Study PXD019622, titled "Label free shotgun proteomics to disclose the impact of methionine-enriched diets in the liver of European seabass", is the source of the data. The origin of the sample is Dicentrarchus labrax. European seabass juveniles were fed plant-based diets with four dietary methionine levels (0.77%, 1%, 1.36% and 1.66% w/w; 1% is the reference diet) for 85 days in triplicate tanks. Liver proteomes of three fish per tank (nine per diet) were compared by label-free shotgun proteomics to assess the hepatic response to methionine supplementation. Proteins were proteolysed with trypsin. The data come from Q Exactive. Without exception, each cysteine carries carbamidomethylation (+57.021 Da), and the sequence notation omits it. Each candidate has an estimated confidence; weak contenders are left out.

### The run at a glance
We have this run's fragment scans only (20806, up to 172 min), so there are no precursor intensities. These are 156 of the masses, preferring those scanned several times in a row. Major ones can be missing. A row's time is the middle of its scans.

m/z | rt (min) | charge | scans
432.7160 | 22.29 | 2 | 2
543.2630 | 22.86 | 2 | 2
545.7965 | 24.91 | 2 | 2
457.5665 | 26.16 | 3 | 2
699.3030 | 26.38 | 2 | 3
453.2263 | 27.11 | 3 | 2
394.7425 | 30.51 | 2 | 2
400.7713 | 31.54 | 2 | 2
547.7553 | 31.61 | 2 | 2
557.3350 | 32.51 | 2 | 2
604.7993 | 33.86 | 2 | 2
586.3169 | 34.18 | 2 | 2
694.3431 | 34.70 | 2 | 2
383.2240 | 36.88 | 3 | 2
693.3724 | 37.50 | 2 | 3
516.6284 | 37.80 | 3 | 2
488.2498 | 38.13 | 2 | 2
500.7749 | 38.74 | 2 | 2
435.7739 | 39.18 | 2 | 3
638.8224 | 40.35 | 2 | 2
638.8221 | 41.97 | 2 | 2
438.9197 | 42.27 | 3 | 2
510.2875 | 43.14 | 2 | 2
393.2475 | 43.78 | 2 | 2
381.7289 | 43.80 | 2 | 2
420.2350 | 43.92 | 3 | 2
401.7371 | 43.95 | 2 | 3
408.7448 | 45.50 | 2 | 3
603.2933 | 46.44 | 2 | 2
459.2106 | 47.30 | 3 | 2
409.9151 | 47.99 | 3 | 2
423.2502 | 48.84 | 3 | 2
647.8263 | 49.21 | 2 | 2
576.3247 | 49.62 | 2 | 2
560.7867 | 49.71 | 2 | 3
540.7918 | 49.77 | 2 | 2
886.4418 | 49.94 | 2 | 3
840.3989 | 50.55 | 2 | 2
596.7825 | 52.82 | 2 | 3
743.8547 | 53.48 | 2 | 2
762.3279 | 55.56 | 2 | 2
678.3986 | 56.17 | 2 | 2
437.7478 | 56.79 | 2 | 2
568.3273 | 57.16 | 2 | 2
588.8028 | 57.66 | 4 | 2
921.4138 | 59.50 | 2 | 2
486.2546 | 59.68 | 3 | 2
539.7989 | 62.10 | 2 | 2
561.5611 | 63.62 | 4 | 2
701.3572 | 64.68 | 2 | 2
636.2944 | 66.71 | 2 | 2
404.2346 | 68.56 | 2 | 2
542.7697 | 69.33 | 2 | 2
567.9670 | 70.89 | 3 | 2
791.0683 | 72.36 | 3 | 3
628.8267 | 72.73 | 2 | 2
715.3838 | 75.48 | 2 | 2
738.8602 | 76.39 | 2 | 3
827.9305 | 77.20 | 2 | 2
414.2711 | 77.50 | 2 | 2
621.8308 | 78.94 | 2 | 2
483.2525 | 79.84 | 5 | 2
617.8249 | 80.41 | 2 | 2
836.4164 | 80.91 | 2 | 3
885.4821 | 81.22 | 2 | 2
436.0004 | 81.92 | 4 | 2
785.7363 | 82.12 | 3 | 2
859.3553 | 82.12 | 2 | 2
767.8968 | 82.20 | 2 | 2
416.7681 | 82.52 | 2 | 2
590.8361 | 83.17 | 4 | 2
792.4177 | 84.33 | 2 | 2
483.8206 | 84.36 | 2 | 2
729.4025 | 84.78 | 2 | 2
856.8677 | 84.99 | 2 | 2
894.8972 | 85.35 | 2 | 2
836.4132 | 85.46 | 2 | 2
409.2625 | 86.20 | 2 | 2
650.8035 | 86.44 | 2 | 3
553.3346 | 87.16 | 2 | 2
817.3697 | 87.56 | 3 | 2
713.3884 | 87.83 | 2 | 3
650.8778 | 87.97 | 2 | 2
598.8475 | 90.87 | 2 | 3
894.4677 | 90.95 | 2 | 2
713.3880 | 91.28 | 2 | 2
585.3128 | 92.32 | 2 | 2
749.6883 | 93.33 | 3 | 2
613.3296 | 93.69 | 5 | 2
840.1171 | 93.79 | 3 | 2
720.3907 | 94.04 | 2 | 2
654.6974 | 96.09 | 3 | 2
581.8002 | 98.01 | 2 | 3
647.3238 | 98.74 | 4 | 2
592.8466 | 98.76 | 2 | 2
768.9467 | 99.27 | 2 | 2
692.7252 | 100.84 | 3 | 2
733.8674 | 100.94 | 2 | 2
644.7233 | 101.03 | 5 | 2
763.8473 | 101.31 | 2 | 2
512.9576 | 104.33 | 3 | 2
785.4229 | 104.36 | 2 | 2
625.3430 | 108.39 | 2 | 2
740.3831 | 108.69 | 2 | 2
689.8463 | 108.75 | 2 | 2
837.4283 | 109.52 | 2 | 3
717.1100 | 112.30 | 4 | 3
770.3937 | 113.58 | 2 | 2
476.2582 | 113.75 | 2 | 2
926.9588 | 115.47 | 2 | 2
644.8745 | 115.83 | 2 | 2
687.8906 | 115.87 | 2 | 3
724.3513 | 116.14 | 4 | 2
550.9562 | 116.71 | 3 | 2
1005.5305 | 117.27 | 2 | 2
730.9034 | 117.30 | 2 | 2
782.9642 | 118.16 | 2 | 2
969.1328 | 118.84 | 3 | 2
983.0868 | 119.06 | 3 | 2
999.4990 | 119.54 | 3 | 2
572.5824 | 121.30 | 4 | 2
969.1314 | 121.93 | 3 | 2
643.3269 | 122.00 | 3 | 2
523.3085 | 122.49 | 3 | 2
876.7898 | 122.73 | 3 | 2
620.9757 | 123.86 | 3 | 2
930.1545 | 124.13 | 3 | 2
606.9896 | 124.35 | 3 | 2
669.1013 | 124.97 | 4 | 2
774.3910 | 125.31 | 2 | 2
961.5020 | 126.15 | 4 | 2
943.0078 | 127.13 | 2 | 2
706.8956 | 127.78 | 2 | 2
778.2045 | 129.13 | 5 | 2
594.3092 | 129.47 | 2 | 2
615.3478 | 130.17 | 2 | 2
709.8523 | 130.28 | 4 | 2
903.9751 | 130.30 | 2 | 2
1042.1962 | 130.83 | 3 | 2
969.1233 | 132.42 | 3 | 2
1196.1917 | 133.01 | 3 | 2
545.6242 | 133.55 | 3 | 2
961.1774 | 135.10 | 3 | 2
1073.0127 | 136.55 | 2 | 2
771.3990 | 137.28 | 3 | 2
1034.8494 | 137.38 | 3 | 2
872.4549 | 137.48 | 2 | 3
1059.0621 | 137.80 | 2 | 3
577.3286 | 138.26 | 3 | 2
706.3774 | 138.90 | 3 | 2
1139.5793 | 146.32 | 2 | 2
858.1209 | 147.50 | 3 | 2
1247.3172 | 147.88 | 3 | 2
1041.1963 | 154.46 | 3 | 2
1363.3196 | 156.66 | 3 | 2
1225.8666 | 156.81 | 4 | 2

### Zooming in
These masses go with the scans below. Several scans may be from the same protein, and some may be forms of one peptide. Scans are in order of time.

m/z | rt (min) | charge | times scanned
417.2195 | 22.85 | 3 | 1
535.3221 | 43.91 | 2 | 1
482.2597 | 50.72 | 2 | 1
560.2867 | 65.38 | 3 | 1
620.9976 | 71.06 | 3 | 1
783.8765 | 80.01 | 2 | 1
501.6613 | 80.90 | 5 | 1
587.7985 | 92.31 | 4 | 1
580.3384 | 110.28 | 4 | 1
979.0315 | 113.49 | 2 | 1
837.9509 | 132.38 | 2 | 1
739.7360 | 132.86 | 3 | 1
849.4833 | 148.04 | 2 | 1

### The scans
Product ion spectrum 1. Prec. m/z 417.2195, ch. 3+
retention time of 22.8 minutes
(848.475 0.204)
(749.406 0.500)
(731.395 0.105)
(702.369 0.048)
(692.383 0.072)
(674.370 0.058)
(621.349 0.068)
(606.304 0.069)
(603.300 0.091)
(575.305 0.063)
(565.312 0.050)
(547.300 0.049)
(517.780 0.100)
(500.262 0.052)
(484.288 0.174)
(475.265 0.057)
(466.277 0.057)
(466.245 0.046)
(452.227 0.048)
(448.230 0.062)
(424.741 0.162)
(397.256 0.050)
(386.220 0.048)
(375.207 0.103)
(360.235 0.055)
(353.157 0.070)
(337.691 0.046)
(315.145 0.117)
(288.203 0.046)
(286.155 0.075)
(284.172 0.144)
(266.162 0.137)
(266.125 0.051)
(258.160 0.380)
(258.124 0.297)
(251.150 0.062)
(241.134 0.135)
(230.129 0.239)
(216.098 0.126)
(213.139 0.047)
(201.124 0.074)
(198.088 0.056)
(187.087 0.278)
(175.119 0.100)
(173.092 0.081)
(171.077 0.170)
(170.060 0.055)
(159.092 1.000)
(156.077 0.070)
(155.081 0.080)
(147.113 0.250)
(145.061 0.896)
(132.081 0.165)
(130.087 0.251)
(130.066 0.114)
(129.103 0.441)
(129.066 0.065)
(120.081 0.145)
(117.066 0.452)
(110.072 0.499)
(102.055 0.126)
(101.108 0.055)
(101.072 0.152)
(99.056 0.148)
What each peak is: y1 147.113, y2 284.172, y3 397.256, y4 484.288, y5 621.349, y6 692.383, y7 749.406, y7 2+ 375.207, y8 848.475, y8 2+ 424.741, y9 2+ 517.780, b2 145.061, b3 216.098, y1-H2O 129.103, y1-NH3 130.087, y2-H2O 266.162, y4-H2O 466.277, y6-H2O 674.370, y6-H2O 2+ 337.691, y7-H2O 731.395, b3-H2O 198.088, a2 117.066, internal GA-CO 101.072, internal GA 129.066, internal SL 201.124, internal AW-CO 230.129, internal LH 251.150, internal AW 258.124, internal WV-CO 258.160, internal GAH 266.125, internal WV 286.155, internal GAW 315.145, internal GAHS 353.157, Imm-K 101.108, Imm-H 110.072, Imm-W 159.092
Putative peptide: SGAWVGAHSLHK
Match probability: 99%
Alternatives: n/a

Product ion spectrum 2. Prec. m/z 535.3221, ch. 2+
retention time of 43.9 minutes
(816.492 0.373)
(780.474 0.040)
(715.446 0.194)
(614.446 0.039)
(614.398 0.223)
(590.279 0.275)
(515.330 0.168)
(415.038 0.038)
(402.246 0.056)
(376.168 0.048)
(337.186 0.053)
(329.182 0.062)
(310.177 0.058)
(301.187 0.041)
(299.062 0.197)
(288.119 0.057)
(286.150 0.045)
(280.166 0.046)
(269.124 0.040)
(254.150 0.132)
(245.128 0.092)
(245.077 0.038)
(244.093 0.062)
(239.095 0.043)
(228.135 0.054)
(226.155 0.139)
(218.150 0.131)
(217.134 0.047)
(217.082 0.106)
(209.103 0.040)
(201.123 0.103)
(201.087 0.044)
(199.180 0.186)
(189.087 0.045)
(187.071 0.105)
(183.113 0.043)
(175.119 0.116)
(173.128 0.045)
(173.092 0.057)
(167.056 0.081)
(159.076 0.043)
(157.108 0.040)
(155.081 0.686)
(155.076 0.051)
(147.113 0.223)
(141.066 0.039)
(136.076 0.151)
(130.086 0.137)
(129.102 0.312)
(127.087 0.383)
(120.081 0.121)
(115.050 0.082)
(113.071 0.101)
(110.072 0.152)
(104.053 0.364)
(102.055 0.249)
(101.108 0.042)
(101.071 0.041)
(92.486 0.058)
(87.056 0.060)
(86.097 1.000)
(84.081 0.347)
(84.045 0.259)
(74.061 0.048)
What each peak is: y1 175.119, y3 402.246, y4 515.330, y5 614.398, y6 715.446, y7 816.492, b2 155.081, b3 254.150, y1-H2O 157.108, y2-NH3 286.150, b4-H2O 337.186, a2 127.087, a3 226.155, internal VT-CO 173.128, internal VT-H2O 183.113, internal VT 201.123, internal VQ 228.135, Imm-T 74.061, Imm-Q-NH3 84.045, Imm-L/I 86.097, Imm-Q 101.071
Putative peptide: GPVTTVIVQR
Match probability: 99%
Alternatives: n/a

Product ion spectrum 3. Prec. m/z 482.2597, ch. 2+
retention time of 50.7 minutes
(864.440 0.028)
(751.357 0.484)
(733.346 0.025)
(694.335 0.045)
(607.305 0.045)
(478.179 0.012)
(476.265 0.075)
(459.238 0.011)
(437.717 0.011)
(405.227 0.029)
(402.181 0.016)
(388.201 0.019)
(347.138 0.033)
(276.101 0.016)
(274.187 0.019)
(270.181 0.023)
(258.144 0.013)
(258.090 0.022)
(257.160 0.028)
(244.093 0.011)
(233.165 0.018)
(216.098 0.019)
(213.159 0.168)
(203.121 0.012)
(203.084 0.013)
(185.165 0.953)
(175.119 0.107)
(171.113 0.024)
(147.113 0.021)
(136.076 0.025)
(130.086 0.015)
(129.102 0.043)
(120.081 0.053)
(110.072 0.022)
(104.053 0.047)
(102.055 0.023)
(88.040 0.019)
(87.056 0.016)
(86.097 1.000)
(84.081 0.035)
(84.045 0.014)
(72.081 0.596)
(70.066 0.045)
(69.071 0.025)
What each peak is: y1 175.119, y2 274.187, y3 405.227, y4 476.265, y5 607.305, y6 694.335, y7 751.357, y8 864.440, b2 213.159, b3 270.181, y2-NH3 257.160, y3-NH3 388.201, y4-NH3 459.238, y7-H2O 733.346, a2 185.165, internal IG 171.113, internal MA 203.084, internal GSM-H2O 258.090, internal IGS 258.144, internal GSM 276.101, internal GSMA 347.138, Imm-V 72.081, Imm-L/I 86.097, Imm-M 104.053
Putative peptide: VIGSMAMVR
Match probability: 99%
Alternatives: n/a

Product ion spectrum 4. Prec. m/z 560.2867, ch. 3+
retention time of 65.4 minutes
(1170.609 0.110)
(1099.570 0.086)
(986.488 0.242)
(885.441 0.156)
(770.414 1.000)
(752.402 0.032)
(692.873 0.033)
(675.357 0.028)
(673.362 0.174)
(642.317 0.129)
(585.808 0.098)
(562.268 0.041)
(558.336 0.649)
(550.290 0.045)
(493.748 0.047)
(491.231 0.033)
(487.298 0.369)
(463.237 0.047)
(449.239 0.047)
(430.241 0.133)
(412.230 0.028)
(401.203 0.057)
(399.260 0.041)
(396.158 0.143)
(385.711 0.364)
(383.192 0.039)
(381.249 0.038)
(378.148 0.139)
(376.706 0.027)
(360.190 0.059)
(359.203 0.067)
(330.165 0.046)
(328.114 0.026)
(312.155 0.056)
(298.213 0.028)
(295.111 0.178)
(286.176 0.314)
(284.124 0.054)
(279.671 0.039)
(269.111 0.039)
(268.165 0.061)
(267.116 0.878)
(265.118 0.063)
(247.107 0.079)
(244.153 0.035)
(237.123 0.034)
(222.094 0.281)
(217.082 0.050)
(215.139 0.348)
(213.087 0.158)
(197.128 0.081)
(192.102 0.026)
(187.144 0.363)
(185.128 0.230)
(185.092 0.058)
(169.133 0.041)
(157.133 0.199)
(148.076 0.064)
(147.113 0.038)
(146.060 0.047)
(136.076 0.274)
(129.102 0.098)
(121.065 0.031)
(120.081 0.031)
What each peak is: y1 147.113, y4 487.298, y4 2+ 244.153, y5 558.336, y5 2+ 279.671, y6 673.362, y7 770.414, y7 2+ 385.711, y8 885.441, y9 986.488, y9 2+ 493.748, y10 1099.570, y10 2+ 550.290, y11 1170.609, y11 2+ 585.808, y13 2+ 692.873, b2 295.111, b3 396.158, y1-H2O 129.102, y7-H2O 752.402, y7-H2O 2+ 376.706, b3-H2O 378.148, b4-H2O 491.231, b5-H2O 562.268, b6-H2O 675.357, a2 267.116, internal LA-CO 157.133, internal PS 185.092, internal LA 185.128, internal TL-CO 187.144, internal TL-H2O 197.128, internal DP 213.087, internal TL 215.139, internal TD 217.082, internal YT-CO 237.123, internal YT-H2O 247.107, internal YT 265.118, internal TLA-H2O 268.165, internal PDA 284.124, internal TLA 286.176, internal LAL 298.213, internal LTD-H2O 312.155, internal DPD 328.114, internal LTD 330.165, internal TLAL 399.260, internal ALTD 401.203, internal APSR 412.230, internal YTLA 449.239, Imm-Y 136.076
Putative peptide: MYTLALTDPDAPSRK
Match probability: 99%
Alternatives: n/a

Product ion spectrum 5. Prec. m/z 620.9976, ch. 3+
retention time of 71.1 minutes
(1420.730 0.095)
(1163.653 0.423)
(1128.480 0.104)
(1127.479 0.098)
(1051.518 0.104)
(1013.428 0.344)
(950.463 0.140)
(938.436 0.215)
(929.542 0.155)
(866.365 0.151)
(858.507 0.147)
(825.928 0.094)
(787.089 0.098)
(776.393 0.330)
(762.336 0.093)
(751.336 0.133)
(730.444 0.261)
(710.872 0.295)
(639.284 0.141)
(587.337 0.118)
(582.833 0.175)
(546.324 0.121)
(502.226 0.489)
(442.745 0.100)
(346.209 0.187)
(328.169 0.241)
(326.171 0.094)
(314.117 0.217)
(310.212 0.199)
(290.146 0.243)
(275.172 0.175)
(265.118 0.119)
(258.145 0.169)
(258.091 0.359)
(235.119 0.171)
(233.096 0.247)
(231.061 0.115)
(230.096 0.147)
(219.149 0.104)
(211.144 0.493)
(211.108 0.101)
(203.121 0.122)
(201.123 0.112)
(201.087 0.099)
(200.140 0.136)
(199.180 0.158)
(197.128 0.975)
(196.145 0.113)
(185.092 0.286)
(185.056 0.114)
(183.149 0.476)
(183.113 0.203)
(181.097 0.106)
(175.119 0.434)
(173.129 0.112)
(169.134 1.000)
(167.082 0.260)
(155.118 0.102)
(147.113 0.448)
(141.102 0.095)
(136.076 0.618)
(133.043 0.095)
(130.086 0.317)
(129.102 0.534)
What each peak is: y1 147.113, y2 275.172, y3 346.209, y5 546.324, y7 730.444, y8 858.507, y9 929.542, y11 1163.653, y13 1420.730, y13 2+ 710.872, y14 2+ 776.393, y15 2+ 825.928, b2 211.144, b3 310.212, y1-H2O 129.102, y1-NH3 130.086, y2-NH3 258.145, a2 183.149, internal PVM 328.169, Imm-C(cam) 133.043
Putative peptide: LPVMPCPHAQALSIAQK
Match probability: 99%
Alternatives: n/a
Probable co-eluting peptide: EMAAEMM[Oxidation]IGELHPDDR, 3+, precursor 620.94. Ions: y1 175.119, y2 290.146, y4 502.226, y5 639.284, y8 938.436, y9 1051.518

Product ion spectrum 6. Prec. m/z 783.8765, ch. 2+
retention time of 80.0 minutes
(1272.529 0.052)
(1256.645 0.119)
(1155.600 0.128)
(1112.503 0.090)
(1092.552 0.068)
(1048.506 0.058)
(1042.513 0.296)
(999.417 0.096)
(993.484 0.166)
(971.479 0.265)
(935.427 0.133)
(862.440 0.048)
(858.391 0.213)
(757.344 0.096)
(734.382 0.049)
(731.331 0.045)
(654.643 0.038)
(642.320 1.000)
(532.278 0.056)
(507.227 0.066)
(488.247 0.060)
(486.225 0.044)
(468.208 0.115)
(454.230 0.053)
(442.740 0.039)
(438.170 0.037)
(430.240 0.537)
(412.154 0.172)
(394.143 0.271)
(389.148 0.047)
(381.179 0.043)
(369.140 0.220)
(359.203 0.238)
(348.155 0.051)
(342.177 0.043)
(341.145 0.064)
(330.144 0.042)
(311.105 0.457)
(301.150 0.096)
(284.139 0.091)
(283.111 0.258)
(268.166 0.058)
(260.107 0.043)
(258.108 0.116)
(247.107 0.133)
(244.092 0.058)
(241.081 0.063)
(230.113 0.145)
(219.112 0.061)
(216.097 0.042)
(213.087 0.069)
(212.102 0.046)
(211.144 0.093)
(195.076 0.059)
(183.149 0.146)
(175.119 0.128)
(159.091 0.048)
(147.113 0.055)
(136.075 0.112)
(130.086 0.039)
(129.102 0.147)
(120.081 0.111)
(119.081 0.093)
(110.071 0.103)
What each peak is: y1 175.119, y3 359.203, y4 430.240, y6 642.320, y7 757.344, y8 858.391, y9 971.479, y10 1042.513, y11 1155.600, y12 1256.645, b2 311.105, b3 412.154, y3-NH3 342.177, b2-CH4SO 247.107, b3-CH4SO 348.155, b3-H2O 394.143, b4-H2O 507.227, b5-CH4SO 532.278, a2 283.111, internal DP 213.087, internal PDAP 381.179, internal PDAPS 468.208, Imm-Y 136.075
Putative peptide: M[Oxidation]YTLALTDPDAPSR
Match probability: 99%
Alternatives: n/a

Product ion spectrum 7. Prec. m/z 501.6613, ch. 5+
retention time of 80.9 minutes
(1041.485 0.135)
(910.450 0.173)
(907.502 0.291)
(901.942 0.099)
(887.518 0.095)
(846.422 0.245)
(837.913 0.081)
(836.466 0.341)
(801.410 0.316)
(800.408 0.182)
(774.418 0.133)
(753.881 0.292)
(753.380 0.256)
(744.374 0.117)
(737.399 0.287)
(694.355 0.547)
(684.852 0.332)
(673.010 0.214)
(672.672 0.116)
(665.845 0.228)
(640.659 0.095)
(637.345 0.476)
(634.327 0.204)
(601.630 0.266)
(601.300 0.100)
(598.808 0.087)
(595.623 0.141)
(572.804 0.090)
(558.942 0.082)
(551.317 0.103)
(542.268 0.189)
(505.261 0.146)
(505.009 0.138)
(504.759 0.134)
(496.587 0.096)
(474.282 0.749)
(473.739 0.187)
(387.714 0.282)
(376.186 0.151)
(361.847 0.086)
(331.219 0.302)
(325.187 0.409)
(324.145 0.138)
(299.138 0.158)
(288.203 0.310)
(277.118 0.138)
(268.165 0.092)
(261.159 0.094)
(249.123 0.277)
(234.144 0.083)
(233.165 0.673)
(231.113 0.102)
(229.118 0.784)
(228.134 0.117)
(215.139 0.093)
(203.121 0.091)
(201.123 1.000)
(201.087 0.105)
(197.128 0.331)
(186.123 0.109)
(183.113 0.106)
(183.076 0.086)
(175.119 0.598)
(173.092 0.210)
What each peak is: y1 175.119, y2 331.219, y7 774.418, y7 2+ 387.714, y9 2+ 473.739, y10 2+ 542.268, y10 3+ 361.847, y11 2+ 598.808, y12 2+ 634.327, y13 2+ 684.852, y14 2+ 753.380, y15 2+ 846.422, y16 2+ 910.450, y18 3+ 672.672, b2 229.118, b3 376.186, b16 3+ 601.300, y14-H2O 2+ 744.374, y15-NH3 2+ 837.913, y16-NH3 2+ 901.942, a2 201.123, internal PVQ 325.187, y18 3+ 13C 673.010, y14 2+ 13C 753.881
Putative peptide: VEFLPVQWHTALHGDATGVDRR
Match probability: 99%
Alternatives: n/a

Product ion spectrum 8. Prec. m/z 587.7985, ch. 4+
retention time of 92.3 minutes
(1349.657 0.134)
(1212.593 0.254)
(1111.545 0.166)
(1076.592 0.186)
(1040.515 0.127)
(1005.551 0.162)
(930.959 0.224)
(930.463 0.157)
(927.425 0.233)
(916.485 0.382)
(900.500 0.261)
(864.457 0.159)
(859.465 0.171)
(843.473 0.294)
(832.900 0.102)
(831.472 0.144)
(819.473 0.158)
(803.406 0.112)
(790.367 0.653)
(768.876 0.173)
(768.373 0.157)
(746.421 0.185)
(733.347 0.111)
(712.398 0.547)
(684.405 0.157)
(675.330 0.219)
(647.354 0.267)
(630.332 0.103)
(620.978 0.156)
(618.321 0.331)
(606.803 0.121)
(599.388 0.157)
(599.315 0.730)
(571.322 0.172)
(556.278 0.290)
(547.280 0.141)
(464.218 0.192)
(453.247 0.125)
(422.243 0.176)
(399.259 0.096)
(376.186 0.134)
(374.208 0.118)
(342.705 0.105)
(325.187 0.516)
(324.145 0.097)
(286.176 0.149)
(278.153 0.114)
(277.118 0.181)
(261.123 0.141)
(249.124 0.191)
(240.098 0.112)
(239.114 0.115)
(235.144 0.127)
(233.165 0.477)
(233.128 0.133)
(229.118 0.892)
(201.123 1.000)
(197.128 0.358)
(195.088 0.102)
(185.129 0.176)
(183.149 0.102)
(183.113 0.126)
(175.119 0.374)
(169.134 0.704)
Against scan 7, the neutral mass is about 156.11 Da lighter. The peaks in common include that scan's b2, b3 and y1. Moved by the same mass, divided by the ion's charge: that scan's y7 to 618.321 (y6 here), y10 2+ to 464.218 (y9 2+ here), y12 2+ to 556.278 (y11 2+ here), y13 2+ to 606.803 (y12 2+ here), y14 2+ to 675.330 (y13 2+ here).
What each peak is: y1 175.119, y5 547.280, y6 618.321, y7 733.347, y8 790.367, y9 927.425, y9 2+ 464.218, y10 1040.515, y11 1111.545, y11 2+ 556.278, y12 1212.593, y12 2+ 606.803, y13 1349.657, y13 2+ 675.330, y14 2+ 768.373, y17 2+ 930.463, b2 229.118, b3 376.186, a2 201.123, internal TAL 286.176, internal PVQ 325.187, y14 2+ 13C 768.876, y17 2+ 13C 930.959
Putative peptide: VEFLPVQWHTALHGDATGVDR
Match probability: 99%
Alternatives: n/a

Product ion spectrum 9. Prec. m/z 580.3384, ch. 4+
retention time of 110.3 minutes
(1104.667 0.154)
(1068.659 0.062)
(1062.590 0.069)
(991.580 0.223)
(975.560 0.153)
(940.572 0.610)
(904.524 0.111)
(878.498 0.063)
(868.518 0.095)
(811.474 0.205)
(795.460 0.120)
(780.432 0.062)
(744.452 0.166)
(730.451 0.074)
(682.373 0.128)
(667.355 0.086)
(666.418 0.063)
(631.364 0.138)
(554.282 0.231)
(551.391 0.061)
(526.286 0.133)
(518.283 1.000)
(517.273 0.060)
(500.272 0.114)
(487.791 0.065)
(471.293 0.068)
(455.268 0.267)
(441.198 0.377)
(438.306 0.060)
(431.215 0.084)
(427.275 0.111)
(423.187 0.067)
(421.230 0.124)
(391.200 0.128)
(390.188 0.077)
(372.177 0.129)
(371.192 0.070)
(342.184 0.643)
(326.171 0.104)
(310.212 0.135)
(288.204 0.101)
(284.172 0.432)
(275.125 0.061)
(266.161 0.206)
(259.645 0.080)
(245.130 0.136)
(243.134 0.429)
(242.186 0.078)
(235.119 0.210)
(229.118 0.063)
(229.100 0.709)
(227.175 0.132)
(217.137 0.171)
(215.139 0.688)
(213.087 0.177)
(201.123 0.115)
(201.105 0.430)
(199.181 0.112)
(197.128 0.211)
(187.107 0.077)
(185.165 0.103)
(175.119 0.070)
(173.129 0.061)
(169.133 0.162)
What each peak is: y2 284.172, y3 421.230, y4 518.283, y4 2+ 259.645, y5 631.364, y6 744.452, y8 940.572, y9 1068.659, y14 2+ 811.474, b2 243.134, y2-H2O 266.161, y4-H2O 500.272, a2 215.139, internal PVL 310.212, internal LPD 326.171, internal PMI 342.184, internal PHH 372.177, internal LKPV 438.306, internal PDLD 441.198, internal PMIL 455.268, internal PDLDL 554.282, internal PDLDLK 682.373
Putative peptide: IEPMILPDLDLKPVLIPHHK
Match probability: 90%
Alternatives: n/a

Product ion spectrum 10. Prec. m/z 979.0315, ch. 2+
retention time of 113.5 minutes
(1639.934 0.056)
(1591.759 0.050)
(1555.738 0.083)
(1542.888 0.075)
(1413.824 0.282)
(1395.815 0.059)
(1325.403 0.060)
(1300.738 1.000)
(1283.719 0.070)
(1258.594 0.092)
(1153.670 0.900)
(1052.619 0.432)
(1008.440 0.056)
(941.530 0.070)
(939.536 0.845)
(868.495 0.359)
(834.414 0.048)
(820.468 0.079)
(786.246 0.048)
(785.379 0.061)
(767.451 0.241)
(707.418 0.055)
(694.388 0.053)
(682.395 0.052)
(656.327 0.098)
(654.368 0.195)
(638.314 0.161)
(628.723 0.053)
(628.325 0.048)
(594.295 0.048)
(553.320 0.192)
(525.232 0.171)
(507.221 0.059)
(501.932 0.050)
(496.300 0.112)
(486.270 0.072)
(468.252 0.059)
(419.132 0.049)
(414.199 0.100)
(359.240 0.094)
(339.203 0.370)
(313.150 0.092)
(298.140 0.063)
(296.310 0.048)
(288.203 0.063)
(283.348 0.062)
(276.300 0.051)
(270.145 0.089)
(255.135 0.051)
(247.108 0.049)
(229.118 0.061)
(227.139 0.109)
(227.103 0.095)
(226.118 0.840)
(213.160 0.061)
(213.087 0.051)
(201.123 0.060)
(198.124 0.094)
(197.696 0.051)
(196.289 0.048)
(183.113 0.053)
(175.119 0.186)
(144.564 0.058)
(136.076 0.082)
What each peak is: y1 175.119, y2 288.203, y3 359.240, y4 496.300, y5 553.320, y6 654.368, y7 767.451, y8 868.495, y9 939.536, y10 1052.619, y11 1153.670, y12 1300.738, y13 1413.824, y13 2+ 707.418, b6 656.327, y12-NH3 1283.719, y13-H2O 1395.815, b2-H2O 213.087, b5-H2O 525.232, b6-H2O 638.314, b7-H2O 785.379, internal PQ-CO 198.124, internal PQ 226.118, internal SPQ 313.150, internal PQL 339.203, internal TSPQ 414.199, internal PQLF 486.270
Putative peptide: ETSPQLFTIATLTGHAIR picked at isotope +1
Match probability: 99%
Alternatives: n/a

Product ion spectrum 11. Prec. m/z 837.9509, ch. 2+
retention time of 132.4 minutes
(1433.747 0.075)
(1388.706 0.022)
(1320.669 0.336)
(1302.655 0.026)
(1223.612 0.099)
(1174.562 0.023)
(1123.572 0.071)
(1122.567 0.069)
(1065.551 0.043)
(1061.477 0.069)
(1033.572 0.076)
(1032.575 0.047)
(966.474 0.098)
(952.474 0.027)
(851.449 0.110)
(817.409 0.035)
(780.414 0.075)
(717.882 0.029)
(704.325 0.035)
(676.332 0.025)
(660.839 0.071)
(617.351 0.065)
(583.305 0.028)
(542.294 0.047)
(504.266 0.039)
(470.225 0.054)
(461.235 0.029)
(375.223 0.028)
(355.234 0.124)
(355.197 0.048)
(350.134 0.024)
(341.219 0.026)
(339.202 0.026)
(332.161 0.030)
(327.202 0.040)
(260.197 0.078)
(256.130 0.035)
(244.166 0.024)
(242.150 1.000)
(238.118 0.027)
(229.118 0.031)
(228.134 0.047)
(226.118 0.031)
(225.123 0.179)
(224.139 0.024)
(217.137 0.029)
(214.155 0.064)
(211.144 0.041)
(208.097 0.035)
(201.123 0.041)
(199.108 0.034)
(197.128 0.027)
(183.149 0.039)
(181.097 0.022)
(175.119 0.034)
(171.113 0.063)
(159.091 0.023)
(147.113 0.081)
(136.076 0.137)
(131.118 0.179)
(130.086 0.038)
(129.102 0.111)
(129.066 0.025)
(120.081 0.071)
What each peak is: y1 147.113, y2 260.197, y3 375.223, y4 504.266, y5 617.351, y6 780.414, y7 851.449, y8 966.474, y9 1065.551, y10 1122.567, y11 1223.612, y12 1320.669, y12 2+ 660.839, y13 1433.747, b2 242.150, b3 355.234, y1-H2O 129.102, y1-NH3 130.086, y12-H2O 1302.655, b2-H2O 224.139, b2-NH3 225.123, a2 214.155, internal PT-CO 171.113, internal PT-H2O 181.097, internal LP-CO 183.149, internal PT 199.108, internal DL-CO 201.123, internal LP 211.144, internal DL 229.118, internal PTG-H2O 238.118, internal PTG 256.130, internal QLP 339.202, internal DAY 350.134, internal PTGV 355.197, internal PTGVD 470.225, Imm-Y 136.076, y10 13C 1123.572
Putative peptide: IQLPTGVDAYLEDLK
Match probability: 99%
Alternatives: n/a

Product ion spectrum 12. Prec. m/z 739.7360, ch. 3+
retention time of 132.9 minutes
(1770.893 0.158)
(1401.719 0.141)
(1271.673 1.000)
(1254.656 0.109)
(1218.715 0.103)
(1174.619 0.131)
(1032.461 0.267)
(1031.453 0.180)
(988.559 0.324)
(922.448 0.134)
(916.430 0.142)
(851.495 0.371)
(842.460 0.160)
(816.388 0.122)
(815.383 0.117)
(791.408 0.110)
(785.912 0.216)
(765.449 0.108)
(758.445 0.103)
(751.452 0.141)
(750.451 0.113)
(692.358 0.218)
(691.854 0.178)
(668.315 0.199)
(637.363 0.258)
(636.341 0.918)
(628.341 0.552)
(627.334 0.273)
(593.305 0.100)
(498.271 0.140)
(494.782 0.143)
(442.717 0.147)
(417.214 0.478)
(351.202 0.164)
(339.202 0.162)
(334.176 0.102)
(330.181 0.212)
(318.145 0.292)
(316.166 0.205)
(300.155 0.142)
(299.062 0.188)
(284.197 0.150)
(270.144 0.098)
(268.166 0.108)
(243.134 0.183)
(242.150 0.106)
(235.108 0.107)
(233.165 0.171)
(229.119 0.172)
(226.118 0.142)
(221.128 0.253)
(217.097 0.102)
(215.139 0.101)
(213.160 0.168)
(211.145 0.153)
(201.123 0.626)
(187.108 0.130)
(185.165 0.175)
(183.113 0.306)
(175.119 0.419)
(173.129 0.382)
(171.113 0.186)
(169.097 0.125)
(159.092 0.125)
What each peak is: y1 175.119, y5 637.363, y6 750.451, y7 851.495, y8 988.559, y8 2+ 494.782, y10 1174.619, y11 1271.673, y11 2+ 636.341, y14 2+ 785.912, y15 2+ 842.460, b2 201.123, y11-NH3 1254.656, y11-H2O 2+ 627.334, y12-H2O 2+ 691.854, b2-H2O 183.113, b3-H2O 330.181, b4-H2O 417.214, a2 173.129, internal SV-H2O 169.097, internal LG 171.113, internal VL-CO 185.165, internal SV 187.108, internal VL 213.160, internal TL 215.139, internal FS-H2O 217.097, internal FS 235.108, internal LE 243.134, internal LGL 284.197, internal GLE 300.155, internal FSV-H2O 316.166, internal FSV 334.176, y12-H2O 2+ 13C 692.358
Putative peptide: VTFSVLGLEPGEHTLTFTLR
Match probability: 99%
Alternatives: n/a

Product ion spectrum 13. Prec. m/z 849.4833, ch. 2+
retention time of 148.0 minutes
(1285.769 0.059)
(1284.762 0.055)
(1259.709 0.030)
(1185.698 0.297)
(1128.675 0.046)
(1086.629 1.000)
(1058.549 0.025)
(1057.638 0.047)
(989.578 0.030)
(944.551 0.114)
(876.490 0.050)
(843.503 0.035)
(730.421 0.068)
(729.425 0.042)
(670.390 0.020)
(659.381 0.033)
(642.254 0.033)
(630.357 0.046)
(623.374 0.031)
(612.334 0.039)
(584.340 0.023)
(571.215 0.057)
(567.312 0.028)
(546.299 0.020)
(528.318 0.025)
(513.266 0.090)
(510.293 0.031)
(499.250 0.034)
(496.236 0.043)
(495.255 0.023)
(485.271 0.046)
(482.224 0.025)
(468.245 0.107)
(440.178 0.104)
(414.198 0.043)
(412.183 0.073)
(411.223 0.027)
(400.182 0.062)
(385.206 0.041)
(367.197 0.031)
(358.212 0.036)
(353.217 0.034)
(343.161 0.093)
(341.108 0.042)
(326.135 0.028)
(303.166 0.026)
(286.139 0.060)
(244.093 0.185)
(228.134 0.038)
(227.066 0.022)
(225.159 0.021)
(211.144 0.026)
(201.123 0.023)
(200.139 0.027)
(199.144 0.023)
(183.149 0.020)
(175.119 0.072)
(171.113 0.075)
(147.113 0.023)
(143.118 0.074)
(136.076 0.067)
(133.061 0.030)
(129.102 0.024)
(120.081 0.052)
What each peak is: y1 175.119, y6 630.357, y7 729.425, y8 876.490, y9 989.578, y10 1086.629, y11 1185.698, y12 1284.762, b2 171.113, b3 286.139, b4 414.198, b5 513.266, b6 612.334, b5-H2O 495.255, b5-NH3 496.236, a2 143.118, a5 485.271, a6 584.340, internal PL-CO 183.149, internal VV 199.144, internal QV-CO 200.139, internal PL 211.144, internal QV 228.134, internal DQ 244.093, internal DQV 343.161, internal PLF 358.212, internal AALE 385.206, internal PLFVA 528.318, Imm-F 120.081, y12 13C 1285.769
Putative peptide: GIDQVVPLFVAAALER
Match probability: 99%
Alternatives: n/a

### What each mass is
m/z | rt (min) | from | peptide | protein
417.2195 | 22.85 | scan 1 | SGAWVGAHSLHK | Peptidase S1 domain-containing protein (A0A8P4PWG6)
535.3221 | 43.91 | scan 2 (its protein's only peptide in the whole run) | GPVTTVIVQR | mtif2 (rests on one peptide)
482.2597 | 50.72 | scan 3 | VIGSMAMVR | Zgc:152830 (A0A8C4IL49)
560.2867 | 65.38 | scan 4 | MYTLALTDPDAPSRK | Phosphatidylethanolamine binding protein 1 (A0A8C4HJV6)
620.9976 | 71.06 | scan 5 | LPVMPCPHAQALSIAQK | npl
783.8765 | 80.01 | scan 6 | M[Oxidation]YTLALTDPDAPSR | Phosphatidylethanolamine binding protein 1 (A0A8C4HJV6)
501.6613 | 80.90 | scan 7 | VEFLPVQWHTALHGDATGVDRR | sec23ip
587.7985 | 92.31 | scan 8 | VEFLPVQWHTALHGDATGVDR | sec23ip
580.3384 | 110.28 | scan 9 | IEPMILPDLDLKPVLIPHHK | sec23ip
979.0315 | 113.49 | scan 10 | ETSPQLFTIATLTGHAIR picked at isotope +1 | Zgc:152830 (A0A8C4IL49)
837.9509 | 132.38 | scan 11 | IQLPTGVDAYLEDLK | Complement component 5 (A0A8P4K0Z8)
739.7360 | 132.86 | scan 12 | VTFSVLGLEPGEHTLTFTLR | Complement component 5 (A0A8P4K0Z8)
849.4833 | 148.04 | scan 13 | GIDQVVPLFVAAALER | ipo7

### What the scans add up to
- Scans 3 and 10: 2 peptides of Zgc:152830 (zgc:152830, A0A8C4IL49). These scans cover residues 311-319 and 368-385 of its 517 residues.
- Scans 4 and 6: 2 peptides of Phosphatidylethanolamine binding protein 1 (A0A8C4HJV6). These scans cover residues 63-77 of its 188 residues.
- Scans 7, 8 and 9: 3 peptides of SEC23 interacting protein (sec23ip, A0A8C4E8B8). These scans cover residues 482-503 and 805-824 of its 969 residues.
- Scans 11 and 12: 2 peptides of Complement component 5 (A0A8P4K0Z8). These scans cover residues 937-956 and 1473-1487 of its 1730 residues.